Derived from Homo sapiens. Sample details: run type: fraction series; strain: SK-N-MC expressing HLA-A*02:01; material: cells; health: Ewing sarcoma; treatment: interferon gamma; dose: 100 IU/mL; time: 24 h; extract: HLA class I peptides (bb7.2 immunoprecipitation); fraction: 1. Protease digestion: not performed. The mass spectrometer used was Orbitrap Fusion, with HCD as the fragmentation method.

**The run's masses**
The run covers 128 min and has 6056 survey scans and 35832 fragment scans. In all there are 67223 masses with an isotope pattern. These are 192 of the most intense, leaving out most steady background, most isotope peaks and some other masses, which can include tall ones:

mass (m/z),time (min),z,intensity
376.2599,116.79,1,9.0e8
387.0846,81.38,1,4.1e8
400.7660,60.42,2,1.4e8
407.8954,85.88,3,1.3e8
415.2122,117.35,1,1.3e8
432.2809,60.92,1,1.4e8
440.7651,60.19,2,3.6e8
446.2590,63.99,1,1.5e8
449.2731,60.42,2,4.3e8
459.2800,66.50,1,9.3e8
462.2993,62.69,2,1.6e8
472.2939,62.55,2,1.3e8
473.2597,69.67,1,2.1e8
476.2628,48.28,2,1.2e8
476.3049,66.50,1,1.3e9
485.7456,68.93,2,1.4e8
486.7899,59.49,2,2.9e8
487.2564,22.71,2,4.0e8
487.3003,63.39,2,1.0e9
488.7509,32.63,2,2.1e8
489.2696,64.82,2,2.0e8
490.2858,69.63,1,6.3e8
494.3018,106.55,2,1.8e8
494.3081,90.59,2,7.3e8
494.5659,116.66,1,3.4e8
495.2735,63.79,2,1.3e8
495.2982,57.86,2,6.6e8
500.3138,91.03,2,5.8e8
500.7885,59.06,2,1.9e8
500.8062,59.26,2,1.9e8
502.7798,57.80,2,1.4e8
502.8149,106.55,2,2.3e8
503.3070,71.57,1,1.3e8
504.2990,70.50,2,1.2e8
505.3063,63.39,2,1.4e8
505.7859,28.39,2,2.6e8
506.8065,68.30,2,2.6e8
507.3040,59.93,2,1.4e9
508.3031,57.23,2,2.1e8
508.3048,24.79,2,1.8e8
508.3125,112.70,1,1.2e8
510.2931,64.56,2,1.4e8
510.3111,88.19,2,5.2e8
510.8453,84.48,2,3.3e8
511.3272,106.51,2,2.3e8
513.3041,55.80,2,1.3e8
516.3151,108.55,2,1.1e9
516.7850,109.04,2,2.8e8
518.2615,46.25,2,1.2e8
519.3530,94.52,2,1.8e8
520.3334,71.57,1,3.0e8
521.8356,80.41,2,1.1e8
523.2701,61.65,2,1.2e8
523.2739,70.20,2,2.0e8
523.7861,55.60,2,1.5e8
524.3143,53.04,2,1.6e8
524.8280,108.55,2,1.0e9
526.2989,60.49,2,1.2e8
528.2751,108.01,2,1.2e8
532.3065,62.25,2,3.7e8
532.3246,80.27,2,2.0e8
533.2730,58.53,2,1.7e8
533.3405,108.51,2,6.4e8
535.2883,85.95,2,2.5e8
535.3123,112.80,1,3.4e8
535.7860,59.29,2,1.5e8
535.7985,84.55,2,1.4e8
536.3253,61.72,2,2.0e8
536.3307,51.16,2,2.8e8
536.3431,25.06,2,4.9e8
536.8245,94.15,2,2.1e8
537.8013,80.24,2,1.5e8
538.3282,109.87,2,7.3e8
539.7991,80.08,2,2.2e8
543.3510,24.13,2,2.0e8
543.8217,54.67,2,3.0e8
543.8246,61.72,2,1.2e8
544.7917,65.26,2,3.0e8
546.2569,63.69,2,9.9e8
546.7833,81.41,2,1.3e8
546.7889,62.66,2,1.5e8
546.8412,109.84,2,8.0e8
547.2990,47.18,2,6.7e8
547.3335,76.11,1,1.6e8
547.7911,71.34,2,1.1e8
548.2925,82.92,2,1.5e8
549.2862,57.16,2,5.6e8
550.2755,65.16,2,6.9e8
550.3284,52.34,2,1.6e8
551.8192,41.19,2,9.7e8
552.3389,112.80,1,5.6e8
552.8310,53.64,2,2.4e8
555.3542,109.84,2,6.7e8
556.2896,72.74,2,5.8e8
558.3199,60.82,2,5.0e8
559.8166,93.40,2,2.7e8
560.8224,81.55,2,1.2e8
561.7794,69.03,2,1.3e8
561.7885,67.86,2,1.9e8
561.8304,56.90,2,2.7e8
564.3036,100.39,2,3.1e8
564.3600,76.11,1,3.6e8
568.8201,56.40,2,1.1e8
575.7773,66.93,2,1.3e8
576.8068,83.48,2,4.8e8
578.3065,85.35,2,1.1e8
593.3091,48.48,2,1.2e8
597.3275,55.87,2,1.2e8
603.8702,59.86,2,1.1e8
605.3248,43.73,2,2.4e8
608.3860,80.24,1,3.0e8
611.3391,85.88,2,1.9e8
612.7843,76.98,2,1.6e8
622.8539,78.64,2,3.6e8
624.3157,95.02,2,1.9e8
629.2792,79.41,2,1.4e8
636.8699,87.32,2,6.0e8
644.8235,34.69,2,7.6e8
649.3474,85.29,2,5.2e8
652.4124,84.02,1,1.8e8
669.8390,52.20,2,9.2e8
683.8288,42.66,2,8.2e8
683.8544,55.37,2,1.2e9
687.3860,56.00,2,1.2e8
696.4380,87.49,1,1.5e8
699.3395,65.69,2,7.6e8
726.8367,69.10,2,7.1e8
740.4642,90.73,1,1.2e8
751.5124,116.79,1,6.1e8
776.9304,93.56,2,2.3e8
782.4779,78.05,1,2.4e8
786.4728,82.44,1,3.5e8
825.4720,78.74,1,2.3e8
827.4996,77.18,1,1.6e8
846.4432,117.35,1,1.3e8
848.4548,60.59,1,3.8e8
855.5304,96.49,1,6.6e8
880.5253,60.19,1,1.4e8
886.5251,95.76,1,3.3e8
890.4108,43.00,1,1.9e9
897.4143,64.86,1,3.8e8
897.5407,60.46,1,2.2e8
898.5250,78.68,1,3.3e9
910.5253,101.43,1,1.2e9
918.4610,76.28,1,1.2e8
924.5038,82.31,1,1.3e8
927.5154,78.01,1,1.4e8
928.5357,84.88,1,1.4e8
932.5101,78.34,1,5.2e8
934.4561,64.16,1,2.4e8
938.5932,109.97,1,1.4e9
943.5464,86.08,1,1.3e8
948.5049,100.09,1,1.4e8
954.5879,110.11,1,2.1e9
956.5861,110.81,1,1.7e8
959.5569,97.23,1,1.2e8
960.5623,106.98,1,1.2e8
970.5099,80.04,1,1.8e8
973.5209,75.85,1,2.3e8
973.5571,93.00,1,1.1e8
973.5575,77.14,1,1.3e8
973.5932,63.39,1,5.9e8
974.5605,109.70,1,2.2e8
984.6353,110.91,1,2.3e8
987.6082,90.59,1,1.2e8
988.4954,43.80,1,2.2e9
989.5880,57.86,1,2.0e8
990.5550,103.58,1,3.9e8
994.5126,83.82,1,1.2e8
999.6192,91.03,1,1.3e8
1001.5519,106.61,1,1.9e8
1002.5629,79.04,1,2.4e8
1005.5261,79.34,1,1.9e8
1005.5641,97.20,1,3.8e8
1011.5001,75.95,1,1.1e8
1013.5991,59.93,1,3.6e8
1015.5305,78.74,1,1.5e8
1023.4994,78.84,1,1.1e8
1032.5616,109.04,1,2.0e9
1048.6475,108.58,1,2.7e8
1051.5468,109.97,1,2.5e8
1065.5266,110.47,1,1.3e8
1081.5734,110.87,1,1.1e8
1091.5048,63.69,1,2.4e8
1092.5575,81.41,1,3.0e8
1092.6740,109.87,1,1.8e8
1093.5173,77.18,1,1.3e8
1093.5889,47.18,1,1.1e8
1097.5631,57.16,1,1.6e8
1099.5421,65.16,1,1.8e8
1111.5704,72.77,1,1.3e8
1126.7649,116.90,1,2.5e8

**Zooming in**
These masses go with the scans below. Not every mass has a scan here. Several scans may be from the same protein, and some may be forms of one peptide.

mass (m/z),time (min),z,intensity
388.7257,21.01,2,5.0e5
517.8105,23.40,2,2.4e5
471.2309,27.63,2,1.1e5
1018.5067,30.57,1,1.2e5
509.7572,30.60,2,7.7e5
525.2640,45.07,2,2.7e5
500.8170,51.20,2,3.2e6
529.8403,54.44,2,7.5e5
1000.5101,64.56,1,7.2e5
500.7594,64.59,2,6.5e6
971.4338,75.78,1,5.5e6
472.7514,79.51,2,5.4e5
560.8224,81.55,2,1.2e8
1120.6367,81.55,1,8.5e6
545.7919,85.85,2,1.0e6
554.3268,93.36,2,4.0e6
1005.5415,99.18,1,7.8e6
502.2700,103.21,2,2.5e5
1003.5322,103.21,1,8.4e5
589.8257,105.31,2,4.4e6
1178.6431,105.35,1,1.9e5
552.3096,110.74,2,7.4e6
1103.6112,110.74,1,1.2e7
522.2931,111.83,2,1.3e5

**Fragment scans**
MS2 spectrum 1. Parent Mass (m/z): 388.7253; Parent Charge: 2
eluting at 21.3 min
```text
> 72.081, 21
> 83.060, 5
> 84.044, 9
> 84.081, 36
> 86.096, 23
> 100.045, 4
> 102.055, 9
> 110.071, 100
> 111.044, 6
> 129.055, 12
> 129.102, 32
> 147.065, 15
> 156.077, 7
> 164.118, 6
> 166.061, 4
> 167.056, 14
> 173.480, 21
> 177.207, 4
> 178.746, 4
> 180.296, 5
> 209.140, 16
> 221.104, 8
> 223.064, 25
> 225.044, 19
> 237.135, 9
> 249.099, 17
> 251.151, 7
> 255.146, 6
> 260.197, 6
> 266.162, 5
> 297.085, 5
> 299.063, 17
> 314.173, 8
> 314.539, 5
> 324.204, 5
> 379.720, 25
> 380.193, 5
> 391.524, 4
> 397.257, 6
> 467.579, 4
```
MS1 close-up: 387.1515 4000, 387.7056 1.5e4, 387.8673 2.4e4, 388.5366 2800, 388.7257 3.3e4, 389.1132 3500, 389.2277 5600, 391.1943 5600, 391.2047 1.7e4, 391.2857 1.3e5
Ions assigned: nothing assigned
Possible peptides: unknown

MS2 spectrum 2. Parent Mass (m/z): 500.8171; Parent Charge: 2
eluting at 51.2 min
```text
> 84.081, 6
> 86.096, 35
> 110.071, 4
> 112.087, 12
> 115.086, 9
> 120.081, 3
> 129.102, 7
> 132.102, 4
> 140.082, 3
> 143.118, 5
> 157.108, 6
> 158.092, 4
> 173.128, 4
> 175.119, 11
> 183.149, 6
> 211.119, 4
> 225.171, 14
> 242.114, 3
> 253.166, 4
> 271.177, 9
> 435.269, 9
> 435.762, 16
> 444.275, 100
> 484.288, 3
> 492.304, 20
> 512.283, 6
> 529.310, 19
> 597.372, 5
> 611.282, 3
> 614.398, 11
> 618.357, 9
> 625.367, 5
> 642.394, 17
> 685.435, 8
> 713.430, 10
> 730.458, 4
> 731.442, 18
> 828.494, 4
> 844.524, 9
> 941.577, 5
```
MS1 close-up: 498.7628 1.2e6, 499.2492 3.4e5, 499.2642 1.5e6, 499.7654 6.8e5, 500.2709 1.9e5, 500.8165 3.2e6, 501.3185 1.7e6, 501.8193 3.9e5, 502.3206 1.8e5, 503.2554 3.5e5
Ions assigned: nothing assigned
Possible peptides: no reliable match

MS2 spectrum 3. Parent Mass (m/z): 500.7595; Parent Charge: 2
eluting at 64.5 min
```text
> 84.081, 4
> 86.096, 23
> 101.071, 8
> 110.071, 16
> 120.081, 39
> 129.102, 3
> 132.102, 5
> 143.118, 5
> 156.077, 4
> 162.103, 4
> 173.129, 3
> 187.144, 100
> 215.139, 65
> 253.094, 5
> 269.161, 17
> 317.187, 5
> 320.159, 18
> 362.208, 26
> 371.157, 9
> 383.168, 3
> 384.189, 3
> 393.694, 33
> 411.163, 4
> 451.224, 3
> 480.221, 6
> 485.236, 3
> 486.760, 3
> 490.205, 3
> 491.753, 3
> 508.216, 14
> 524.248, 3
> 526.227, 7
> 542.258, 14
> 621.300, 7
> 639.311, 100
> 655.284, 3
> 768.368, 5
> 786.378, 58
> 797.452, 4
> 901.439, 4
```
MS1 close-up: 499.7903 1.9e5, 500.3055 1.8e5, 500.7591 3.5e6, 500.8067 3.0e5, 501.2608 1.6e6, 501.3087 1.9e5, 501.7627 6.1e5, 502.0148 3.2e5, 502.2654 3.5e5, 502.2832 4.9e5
Ions assigned:
ion	m/z
immonium L/I	86.096
immonium H	110.071
immonium F	120.081
y1	132.102
a2	187.144
b2	215.139
internal-DH	253.094
y2	269.161
y6²⁺	320.159
b3	362.208
internal-PGTD	371.157
y3	384.189
y7²⁺	393.694
internal-GTDH	411.163
y4	485.236
p-H2O²⁺	491.753
internal-PGTDH	508.216
y5-H2O	524.248
y5	542.258
y6-H2O	621.300
y6	639.311
y7-H2O	768.368
y7	786.378
Possible peptides:
1. TLFPGTDHI (near certain, 99%)
From: Mitogen-activated protein kinase 14 (MAPK14, Q16539)

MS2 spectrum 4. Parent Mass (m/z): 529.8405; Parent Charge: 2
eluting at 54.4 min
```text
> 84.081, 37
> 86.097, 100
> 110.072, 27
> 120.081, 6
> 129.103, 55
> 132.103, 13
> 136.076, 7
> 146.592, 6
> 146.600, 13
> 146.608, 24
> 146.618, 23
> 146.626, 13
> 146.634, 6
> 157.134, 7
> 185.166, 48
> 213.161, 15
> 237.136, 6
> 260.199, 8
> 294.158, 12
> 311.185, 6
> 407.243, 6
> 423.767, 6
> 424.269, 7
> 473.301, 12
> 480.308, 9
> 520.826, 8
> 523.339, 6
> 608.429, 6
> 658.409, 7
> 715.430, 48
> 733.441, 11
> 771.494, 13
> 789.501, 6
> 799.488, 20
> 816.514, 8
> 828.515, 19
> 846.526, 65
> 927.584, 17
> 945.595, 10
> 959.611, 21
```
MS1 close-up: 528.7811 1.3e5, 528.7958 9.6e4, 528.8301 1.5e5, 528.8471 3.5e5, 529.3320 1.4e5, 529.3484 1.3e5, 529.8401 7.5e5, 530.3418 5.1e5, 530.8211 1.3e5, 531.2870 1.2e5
Ions assigned:
ion	m/z
immonium K-NH3	84.081
immonium L/I	86.097
y1	132.103
immonium Y	136.076
a2	185.166
b2	213.161
y2	260.199
internal-GPR	311.185
y7²⁺	423.767
internal-LGPR	424.269
y8²⁺	480.308
b5	523.339
internal-PRLYK	658.409
a7	771.494
y6	789.501
b7	799.488
y7	846.526
b8	927.584
y8	959.611
Possible peptides:
1. VLGPRLYKI (near certain, 99%)
From: Phosphatidylserine lipase ABHD16A (ABHD16A, O95870)

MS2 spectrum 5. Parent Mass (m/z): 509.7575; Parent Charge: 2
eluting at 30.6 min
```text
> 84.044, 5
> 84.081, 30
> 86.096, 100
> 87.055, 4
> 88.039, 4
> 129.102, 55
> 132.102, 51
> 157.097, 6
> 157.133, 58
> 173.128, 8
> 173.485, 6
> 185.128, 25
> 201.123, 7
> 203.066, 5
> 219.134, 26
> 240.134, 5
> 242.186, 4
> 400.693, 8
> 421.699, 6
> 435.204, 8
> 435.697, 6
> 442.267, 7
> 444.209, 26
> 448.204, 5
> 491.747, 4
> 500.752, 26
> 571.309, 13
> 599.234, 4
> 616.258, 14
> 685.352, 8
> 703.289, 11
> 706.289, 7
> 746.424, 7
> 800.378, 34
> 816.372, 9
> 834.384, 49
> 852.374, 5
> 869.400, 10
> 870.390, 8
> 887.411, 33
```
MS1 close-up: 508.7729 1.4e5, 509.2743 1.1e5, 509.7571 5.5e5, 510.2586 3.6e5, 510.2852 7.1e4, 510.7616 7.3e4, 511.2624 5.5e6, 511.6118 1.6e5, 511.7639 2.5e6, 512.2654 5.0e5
Ions assigned:
ion	m/z
immonium E-H2O	84.044
immonium K-NH3	84.081
immonium L/I	86.096
immonium N	87.055
immonium D	88.039
y1	132.102
a2	157.133
b2	185.128
y2-H2O	201.123
internal-DS	203.066
y2	219.134
internal-LK	242.186
b7²⁺	400.693
b8-H2O²⁺	435.204
b8-NH3²⁺	435.697
b4	442.267
b8²⁺	444.209
y4	448.204
p-H2O²⁺	500.752
b5	571.309
b6	685.352
y6	706.289
b7	800.378
y7-H2O	816.372
y7	834.384
b8-H2O	869.400
b8-NH3	870.390
b8	887.411
Possible peptides:
1. ALKEENDSL (near certain, 99%)
From: Ecto-NOX disulfide-thiol exchanger 1 (ENOX1, Q8TC92) (or a close relative)

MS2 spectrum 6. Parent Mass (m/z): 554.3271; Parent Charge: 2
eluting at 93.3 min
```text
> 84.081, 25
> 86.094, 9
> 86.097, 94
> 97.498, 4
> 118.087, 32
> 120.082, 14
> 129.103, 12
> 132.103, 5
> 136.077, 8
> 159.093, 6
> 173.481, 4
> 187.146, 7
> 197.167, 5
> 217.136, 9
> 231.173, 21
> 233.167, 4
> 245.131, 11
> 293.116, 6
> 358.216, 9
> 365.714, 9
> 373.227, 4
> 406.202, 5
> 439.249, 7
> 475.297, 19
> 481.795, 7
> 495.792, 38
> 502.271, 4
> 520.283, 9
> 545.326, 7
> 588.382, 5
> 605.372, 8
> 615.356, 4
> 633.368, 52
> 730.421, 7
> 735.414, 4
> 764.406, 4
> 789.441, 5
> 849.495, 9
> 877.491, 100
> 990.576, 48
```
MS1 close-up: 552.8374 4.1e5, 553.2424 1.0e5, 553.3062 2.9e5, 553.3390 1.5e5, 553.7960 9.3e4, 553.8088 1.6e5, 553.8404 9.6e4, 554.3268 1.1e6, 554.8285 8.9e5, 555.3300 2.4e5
Ions assigned:
ion	m/z
immonium K-NH3	84.081
immonium L/I	86.097
y1	118.087
immonium F	120.082
immonium Y	136.077
internal-PF-CO	217.136
y2	231.173
internal-PF	245.131
internal-YE	293.116
internal-LPF	358.216
b6²⁺	365.714
b3-H2O	373.227
internal-YEL	406.202
b7²⁺	439.249
y4	475.297
b8²⁺	495.792
b4-H2O	502.271
b4	520.283
p-H2O²⁺	545.326
y5	588.382
a5	605.372
b5-H2O	615.356
b5	633.368
b6	730.421
a7	849.495
b7	877.491
b8	990.576
Possible peptides:
1. KVYELPFLV (near certain, 99%)
From: Diacylglycerol lipase-beta (DAGLB, Q8NCG7)

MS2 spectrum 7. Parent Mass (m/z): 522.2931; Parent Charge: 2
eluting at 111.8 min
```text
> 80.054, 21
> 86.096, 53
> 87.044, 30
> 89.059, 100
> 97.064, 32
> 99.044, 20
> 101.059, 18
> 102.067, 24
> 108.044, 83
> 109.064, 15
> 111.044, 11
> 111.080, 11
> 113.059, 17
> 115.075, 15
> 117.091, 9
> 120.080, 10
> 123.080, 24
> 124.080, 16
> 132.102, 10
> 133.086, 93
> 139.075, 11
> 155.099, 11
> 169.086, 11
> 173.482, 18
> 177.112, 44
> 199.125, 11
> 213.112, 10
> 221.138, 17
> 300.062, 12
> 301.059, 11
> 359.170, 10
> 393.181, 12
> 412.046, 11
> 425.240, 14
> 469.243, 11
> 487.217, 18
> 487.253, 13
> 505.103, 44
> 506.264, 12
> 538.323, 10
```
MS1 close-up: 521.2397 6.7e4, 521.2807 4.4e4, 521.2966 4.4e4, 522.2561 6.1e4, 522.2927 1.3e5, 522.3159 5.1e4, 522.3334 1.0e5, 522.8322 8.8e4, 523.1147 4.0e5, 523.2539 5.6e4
Ions assigned:
ion	m/z
immonium L/I	86.096
y3	393.181
b4	425.240
y4	506.264
b5	538.323
Possible peptides:
1. (pyro)-QLSLLIM(ox)QV (toss-up, 40%)
2. DLPVLIDKM (long shot, 5%)
Another sequence also explains some of the peaks.
From: Centromere protein K (CENPK, Q9BS16), if the peptide is right

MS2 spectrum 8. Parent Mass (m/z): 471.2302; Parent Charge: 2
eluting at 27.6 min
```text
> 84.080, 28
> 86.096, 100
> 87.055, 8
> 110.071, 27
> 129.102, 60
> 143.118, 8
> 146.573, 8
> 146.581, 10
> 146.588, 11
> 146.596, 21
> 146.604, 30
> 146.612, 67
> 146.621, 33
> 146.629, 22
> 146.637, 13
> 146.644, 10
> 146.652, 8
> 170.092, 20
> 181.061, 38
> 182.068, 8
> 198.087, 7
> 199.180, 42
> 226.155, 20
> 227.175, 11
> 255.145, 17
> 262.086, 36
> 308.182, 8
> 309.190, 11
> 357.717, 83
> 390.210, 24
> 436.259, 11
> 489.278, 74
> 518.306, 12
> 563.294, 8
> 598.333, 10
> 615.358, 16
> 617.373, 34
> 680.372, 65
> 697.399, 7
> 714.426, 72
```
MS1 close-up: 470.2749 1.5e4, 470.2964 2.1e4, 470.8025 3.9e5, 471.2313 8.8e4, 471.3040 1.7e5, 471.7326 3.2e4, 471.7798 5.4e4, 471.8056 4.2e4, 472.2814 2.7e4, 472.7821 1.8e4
Ions assigned:
ion	m/z
a1	87.055
immonium H	110.071
b2-CH4SO	198.087
y2	255.145
b2	262.086
y7	680.372
Possible peptides:
1. NM(ox)PASVAHV (very likely, 90%)
From: Cbp/p300-interacting transactivator 2 (CITED2, Q99967)

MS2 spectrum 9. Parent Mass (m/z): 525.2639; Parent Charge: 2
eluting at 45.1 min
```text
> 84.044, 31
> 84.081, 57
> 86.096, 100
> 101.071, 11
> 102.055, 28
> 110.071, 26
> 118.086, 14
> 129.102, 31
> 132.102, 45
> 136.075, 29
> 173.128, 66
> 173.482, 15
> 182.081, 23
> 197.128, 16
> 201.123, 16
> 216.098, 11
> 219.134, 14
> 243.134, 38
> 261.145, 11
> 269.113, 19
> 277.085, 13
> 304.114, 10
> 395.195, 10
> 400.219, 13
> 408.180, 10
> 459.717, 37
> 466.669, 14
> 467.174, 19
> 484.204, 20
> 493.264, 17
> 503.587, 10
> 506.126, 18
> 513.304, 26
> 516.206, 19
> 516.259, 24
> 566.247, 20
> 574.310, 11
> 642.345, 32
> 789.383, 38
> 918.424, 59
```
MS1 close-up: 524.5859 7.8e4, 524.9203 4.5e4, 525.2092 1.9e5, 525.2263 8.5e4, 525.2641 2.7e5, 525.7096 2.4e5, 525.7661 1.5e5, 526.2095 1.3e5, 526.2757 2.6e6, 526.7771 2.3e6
Ions assigned:
ion	m/z
immonium E-H2O	84.044
immonium K-NH3	84.081
immonium L/I	86.096
immonium E	102.055
y1	132.102
y2-H2O	243.134
y2	261.145
internal-EM(ox)	277.085
b7²⁺	395.195
b4	400.219
y3	408.180
b8²⁺	459.717
p-CH4SO²⁺	493.264
b5	513.304
p-H2O²⁺	516.259
b6	642.345
b7	789.383
b8	918.424
Possible peptides:
1. KAAELEM(ox)EL (near certain, 99%)
From: Prefoldin subunit 2 (PFDN2, Q9UHV9)

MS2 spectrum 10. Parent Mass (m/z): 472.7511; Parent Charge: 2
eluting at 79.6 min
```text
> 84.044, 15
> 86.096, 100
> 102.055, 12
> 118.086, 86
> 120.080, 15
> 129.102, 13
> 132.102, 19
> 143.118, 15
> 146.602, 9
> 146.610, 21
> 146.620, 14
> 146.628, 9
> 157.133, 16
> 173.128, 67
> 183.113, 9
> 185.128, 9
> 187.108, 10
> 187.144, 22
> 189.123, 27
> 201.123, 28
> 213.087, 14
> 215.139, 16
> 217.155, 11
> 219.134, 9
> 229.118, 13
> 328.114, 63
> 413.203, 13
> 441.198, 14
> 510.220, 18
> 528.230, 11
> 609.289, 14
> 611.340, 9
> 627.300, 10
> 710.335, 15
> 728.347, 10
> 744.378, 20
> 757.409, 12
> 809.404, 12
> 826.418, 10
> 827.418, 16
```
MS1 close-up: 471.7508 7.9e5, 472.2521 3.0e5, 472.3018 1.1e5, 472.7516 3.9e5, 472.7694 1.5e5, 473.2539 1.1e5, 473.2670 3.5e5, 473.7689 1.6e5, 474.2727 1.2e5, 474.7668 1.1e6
Ions assigned:
ion	m/z
immonium L/I	86.096
y1	118.086
a2	173.128
b2-H2O	183.113
internal-SV	187.108
b2	201.123
internal-PD	213.087
y2	217.155
internal-DI	229.118
internal-PDD	328.114
b4	413.203
internal-LPDD	441.198
b5-H2O	510.220
b5	528.230
internal-PDDISV	627.300
b7-H2O	710.335
b7	728.347
y7	744.378
b8-H2O	809.404
b8	827.418
Possible peptides:
1. SLPDDISVV (near certain, 99%)
From: BEN domain-containing protein 3 (BEND3, Q5T5X7)

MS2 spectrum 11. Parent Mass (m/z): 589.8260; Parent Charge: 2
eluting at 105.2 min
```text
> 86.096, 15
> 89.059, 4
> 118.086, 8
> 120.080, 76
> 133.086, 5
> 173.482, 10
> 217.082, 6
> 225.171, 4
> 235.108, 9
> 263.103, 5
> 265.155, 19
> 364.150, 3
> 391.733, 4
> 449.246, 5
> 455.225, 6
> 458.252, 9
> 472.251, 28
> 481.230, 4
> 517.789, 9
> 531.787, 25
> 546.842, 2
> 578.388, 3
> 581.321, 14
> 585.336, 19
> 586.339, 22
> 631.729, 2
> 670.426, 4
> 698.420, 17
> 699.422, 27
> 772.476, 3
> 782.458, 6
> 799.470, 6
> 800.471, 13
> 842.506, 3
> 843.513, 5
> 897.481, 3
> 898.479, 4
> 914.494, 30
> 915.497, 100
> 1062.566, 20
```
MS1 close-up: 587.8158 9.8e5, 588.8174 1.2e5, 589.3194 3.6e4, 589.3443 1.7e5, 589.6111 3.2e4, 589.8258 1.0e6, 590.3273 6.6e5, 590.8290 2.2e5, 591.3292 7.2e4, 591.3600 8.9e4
Ions assigned:
ion	m/z
immonium L/I	86.096
y1	118.086
immonium F	120.080
internal-TD	217.082
internal-DF-CO	235.108
internal-DF	263.103
y2	265.155
internal-TDF	364.150
b4-NH3	455.225
b4	472.251
y4	481.230
b5	585.336
a6	670.426
b6	698.420
b7	799.470
b8	914.494
Possible peptides:
1. RLSDLLTDFV (near certain, 99%)
From: Ubiquitin carboxyl-terminal hydrolase 38 (USP38, Q8NB14)

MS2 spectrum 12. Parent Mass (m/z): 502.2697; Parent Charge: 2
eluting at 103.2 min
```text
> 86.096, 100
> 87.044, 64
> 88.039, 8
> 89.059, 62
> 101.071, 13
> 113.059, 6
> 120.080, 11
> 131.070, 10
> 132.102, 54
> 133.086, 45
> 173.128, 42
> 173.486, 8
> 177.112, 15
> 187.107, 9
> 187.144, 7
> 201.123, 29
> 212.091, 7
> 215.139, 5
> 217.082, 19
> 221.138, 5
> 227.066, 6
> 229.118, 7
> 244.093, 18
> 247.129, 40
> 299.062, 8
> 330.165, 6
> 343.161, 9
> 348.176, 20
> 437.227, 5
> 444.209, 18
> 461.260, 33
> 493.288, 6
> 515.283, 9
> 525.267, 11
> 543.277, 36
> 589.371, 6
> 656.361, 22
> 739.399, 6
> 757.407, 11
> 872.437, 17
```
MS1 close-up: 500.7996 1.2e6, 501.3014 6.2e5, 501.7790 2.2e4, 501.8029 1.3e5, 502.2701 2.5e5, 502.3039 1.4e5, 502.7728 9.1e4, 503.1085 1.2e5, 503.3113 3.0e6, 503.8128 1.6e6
Ions assigned:
ion	m/z
immonium L/I	86.096
immonium D	88.039
immonium Q	101.071
y1	132.102
a2	173.128
internal-LT-CO	187.144
b2	201.123
internal-LT	215.139
internal-TD	217.082
y2-H2O	229.118
internal-QD	244.093
y2	247.129
y3-H2O	330.165
internal-QDV	343.161
y3	348.176
b4	444.209
y4	461.260
a5	515.283
b5-H2O	525.267
b5	543.277
b6	656.361
b7-H2O	739.399
b7	757.407
b8	872.437
Possible peptides:
1. SLQDVLTDL (near certain, 99%)
From: Diacylglycerol lipase-beta (DAGLB, Q8NCG7)

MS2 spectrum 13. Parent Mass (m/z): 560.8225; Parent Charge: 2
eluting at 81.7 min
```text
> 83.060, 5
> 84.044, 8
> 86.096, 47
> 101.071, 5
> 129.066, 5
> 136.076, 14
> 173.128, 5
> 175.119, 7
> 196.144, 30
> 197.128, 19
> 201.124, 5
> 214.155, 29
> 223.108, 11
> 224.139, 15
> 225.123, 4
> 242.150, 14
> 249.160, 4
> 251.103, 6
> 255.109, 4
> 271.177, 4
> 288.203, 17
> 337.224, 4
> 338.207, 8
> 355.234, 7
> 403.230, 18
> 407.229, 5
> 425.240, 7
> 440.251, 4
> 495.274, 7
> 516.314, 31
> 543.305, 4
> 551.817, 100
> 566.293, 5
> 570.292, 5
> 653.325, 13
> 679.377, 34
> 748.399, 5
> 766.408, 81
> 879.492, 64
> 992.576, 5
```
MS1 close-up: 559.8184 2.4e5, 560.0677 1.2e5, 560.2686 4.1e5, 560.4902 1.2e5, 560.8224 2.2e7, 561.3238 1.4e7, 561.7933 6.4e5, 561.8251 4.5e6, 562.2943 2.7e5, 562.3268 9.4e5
Ions assigned:
ion	m/z
immonium Q-NH3	84.044
immonium L/I	86.096
a1	101.071
immonium Y	136.076
internal-LS-CO	173.128
internal-LS	201.124
a2	214.155
internal-SY-CO	223.108
b2-H2O	224.139
b2-NH3	225.123
b2	242.150
internal-SY	251.103
y2-NH3	271.177
y2	288.203
b3-H2O	337.224
b3-NH3	338.207
b3	355.234
y3	403.230
b4-NH3	425.240
y7²⁺	440.251
b8²⁺	495.274
y4	516.314
p-H2O²⁺	551.817
y5	679.377
y6-H2O	748.399
y6	766.408
y7	879.492
y8	992.576
Possible peptides:
1. QLLSYIDRL (near certain, 99%)
From: DNA replication licensing factor MCM7 (MCM7, P33993)

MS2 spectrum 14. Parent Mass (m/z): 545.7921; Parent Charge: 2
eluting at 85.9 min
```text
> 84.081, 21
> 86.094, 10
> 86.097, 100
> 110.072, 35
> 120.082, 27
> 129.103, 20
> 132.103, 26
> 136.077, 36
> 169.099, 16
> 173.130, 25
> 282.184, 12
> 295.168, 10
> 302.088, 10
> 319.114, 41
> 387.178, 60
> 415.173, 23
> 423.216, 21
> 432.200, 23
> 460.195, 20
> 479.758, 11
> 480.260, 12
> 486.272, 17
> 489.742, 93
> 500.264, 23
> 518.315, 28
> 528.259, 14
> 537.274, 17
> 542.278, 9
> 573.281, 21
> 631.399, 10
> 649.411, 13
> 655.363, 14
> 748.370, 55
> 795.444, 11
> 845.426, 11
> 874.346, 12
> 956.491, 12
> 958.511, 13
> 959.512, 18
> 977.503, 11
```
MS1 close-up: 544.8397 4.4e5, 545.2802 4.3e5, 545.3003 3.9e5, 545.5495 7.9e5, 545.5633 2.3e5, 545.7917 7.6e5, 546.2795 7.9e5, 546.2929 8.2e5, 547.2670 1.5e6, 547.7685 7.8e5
Ions assigned: nothing assigned
Possible peptides: unidentified

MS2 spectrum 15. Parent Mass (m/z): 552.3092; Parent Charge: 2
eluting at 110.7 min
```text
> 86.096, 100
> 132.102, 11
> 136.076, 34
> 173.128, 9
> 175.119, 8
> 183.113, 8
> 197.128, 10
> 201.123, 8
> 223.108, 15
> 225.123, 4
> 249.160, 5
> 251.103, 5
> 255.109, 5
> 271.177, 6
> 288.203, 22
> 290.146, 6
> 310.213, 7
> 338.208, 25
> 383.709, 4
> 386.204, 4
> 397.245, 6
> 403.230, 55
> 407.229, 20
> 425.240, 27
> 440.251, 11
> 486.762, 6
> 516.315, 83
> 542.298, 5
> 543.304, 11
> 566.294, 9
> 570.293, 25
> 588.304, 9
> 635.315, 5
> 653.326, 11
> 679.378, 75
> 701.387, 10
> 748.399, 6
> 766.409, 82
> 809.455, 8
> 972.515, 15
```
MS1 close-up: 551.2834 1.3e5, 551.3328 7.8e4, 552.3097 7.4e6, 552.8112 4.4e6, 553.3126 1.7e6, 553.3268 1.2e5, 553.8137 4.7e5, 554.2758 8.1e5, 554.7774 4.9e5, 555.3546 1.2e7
Relative to scan 13, this peptide measures about 17.03 Da lighter. Recurring here: that scan's y2, y3, y4, y5, y6 and y7²⁺. Moved by the same mass, divided by the ion's charge: scan 13's b2 to 225.123, b3 to 338.208, b8²⁺ to 486.762.
Ions assigned:
ion	m/z
immonium L/I	86.096
y1	132.102
immonium Y	136.076
internal-LS-CO	173.128
internal-LS-H2O	183.113
a2	197.128
internal-LS	201.123
internal-SY-CO	223.108
b2	225.123
internal-SY	251.103
y2-NH3	271.177
y2	288.203
a3	310.213
b3	338.208
y6²⁺	383.709
y3-NH3	386.204
a4	397.245
y3	403.230
b4-H2O	407.229
b4	425.240
y7²⁺	440.251
b8²⁺	486.762
y4	516.315
p-H2O²⁺	543.304
b5-H2O	570.293
b5	588.304
y5	679.378
b6	701.387
y6-H2O	748.399
y6	766.409
b8	972.515
Possible peptides:
1. (pyro)-QLLSYIDRL (near certain, 99%)
From: DNA replication licensing factor MCM7 (MCM7, P33993)

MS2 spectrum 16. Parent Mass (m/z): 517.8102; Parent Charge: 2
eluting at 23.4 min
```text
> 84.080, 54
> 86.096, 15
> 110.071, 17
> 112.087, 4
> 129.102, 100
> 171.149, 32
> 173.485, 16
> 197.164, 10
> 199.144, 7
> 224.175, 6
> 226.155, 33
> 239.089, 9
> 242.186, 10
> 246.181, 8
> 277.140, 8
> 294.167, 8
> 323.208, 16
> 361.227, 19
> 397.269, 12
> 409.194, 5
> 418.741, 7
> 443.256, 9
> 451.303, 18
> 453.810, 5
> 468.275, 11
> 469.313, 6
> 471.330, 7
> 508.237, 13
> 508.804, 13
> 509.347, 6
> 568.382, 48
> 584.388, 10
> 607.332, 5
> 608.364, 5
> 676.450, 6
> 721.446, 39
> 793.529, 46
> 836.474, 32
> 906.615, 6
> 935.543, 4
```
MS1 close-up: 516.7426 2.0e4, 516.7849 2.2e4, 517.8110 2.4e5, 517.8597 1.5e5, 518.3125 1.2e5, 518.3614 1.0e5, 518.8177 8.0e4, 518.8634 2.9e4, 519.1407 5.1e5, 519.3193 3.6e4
Ions assigned:
ion	m/z
immonium K-NH3	84.080
immonium L/I	86.096
immonium H	110.071
immonium R-NH3	112.087
a2	171.149
b2	199.144
y6²⁺	361.227
internal-DHR	409.194
y7²⁺	418.741
b8-H2O²⁺	443.256
y8²⁺	468.275
p-H2O²⁺	508.804
y5	584.388
b5	607.332
y6	721.446
y7	836.474
y8	935.543
Possible peptides:
1. VVDHRPKAL (near certain, 99%)
From: RNA-binding protein 27 (RBM27, Q9P2N5)
Another precursor seems to contribute: KLPKPPKKV, 2+, precursor 517.86. Ions: b2 242.186, y2 246.181, y4 471.330, y5 568.382, y7 793.529, y8 906.615

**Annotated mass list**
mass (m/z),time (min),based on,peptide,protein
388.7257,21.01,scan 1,no label,-
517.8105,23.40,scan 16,VVDHRPKAL,RBM27
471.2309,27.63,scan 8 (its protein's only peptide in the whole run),NM(ox)PASVAHV,CITED2 (rests on one peptide)
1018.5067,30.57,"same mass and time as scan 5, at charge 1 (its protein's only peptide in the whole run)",ALKEENDSL,ENOX1 (or a close relative) (rests on one peptide)
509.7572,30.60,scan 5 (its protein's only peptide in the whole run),ALKEENDSL,ENOX1 (or a close relative) (rests on one peptide)
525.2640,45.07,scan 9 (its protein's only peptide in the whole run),KAAELEM(ox)EL,PFDN2 (rests on one peptide)
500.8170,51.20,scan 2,no label,-
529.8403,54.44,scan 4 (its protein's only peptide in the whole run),VLGPRLYKI,ABHD16A (rests on one peptide)
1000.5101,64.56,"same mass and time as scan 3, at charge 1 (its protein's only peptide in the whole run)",TLFPGTDHI,MAPK14 (rests on one peptide)
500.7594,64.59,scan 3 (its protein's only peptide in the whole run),TLFPGTDHI,MAPK14 (rests on one peptide)
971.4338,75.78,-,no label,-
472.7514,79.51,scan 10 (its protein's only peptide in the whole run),SLPDDISVV,BEND3 (rests on one peptide)
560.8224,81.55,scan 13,QLLSYIDRL,MCM7
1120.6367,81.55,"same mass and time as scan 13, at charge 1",QLLSYIDRL,MCM7
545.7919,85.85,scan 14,no label,-
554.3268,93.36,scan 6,KVYELPFLV,DAGLB
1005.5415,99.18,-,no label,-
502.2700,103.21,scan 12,SLQDVLTDL,DAGLB
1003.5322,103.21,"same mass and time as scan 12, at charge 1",SLQDVLTDL,DAGLB
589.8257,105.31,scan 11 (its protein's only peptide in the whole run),RLSDLLTDFV,USP38 (rests on one peptide)
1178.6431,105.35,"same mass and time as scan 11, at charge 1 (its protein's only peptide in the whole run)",RLSDLLTDFV,USP38 (rests on one peptide)
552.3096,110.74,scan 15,(pyro)-QLLSYIDRL,MCM7
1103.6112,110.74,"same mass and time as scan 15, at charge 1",(pyro)-QLLSYIDRL,MCM7
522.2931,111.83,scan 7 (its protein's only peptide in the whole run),(pyro)-QLSLLIM(ox)QV (only a guess),"CENPK, if the peptide is right (rests on one peptide)"

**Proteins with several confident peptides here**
- Scans 6 and 12: 2 peptides of Diacylglycerol lipase-beta (DAGLB, Q8NCG7). These scans cover residues 352-360 and 378-386 of its 672 residues.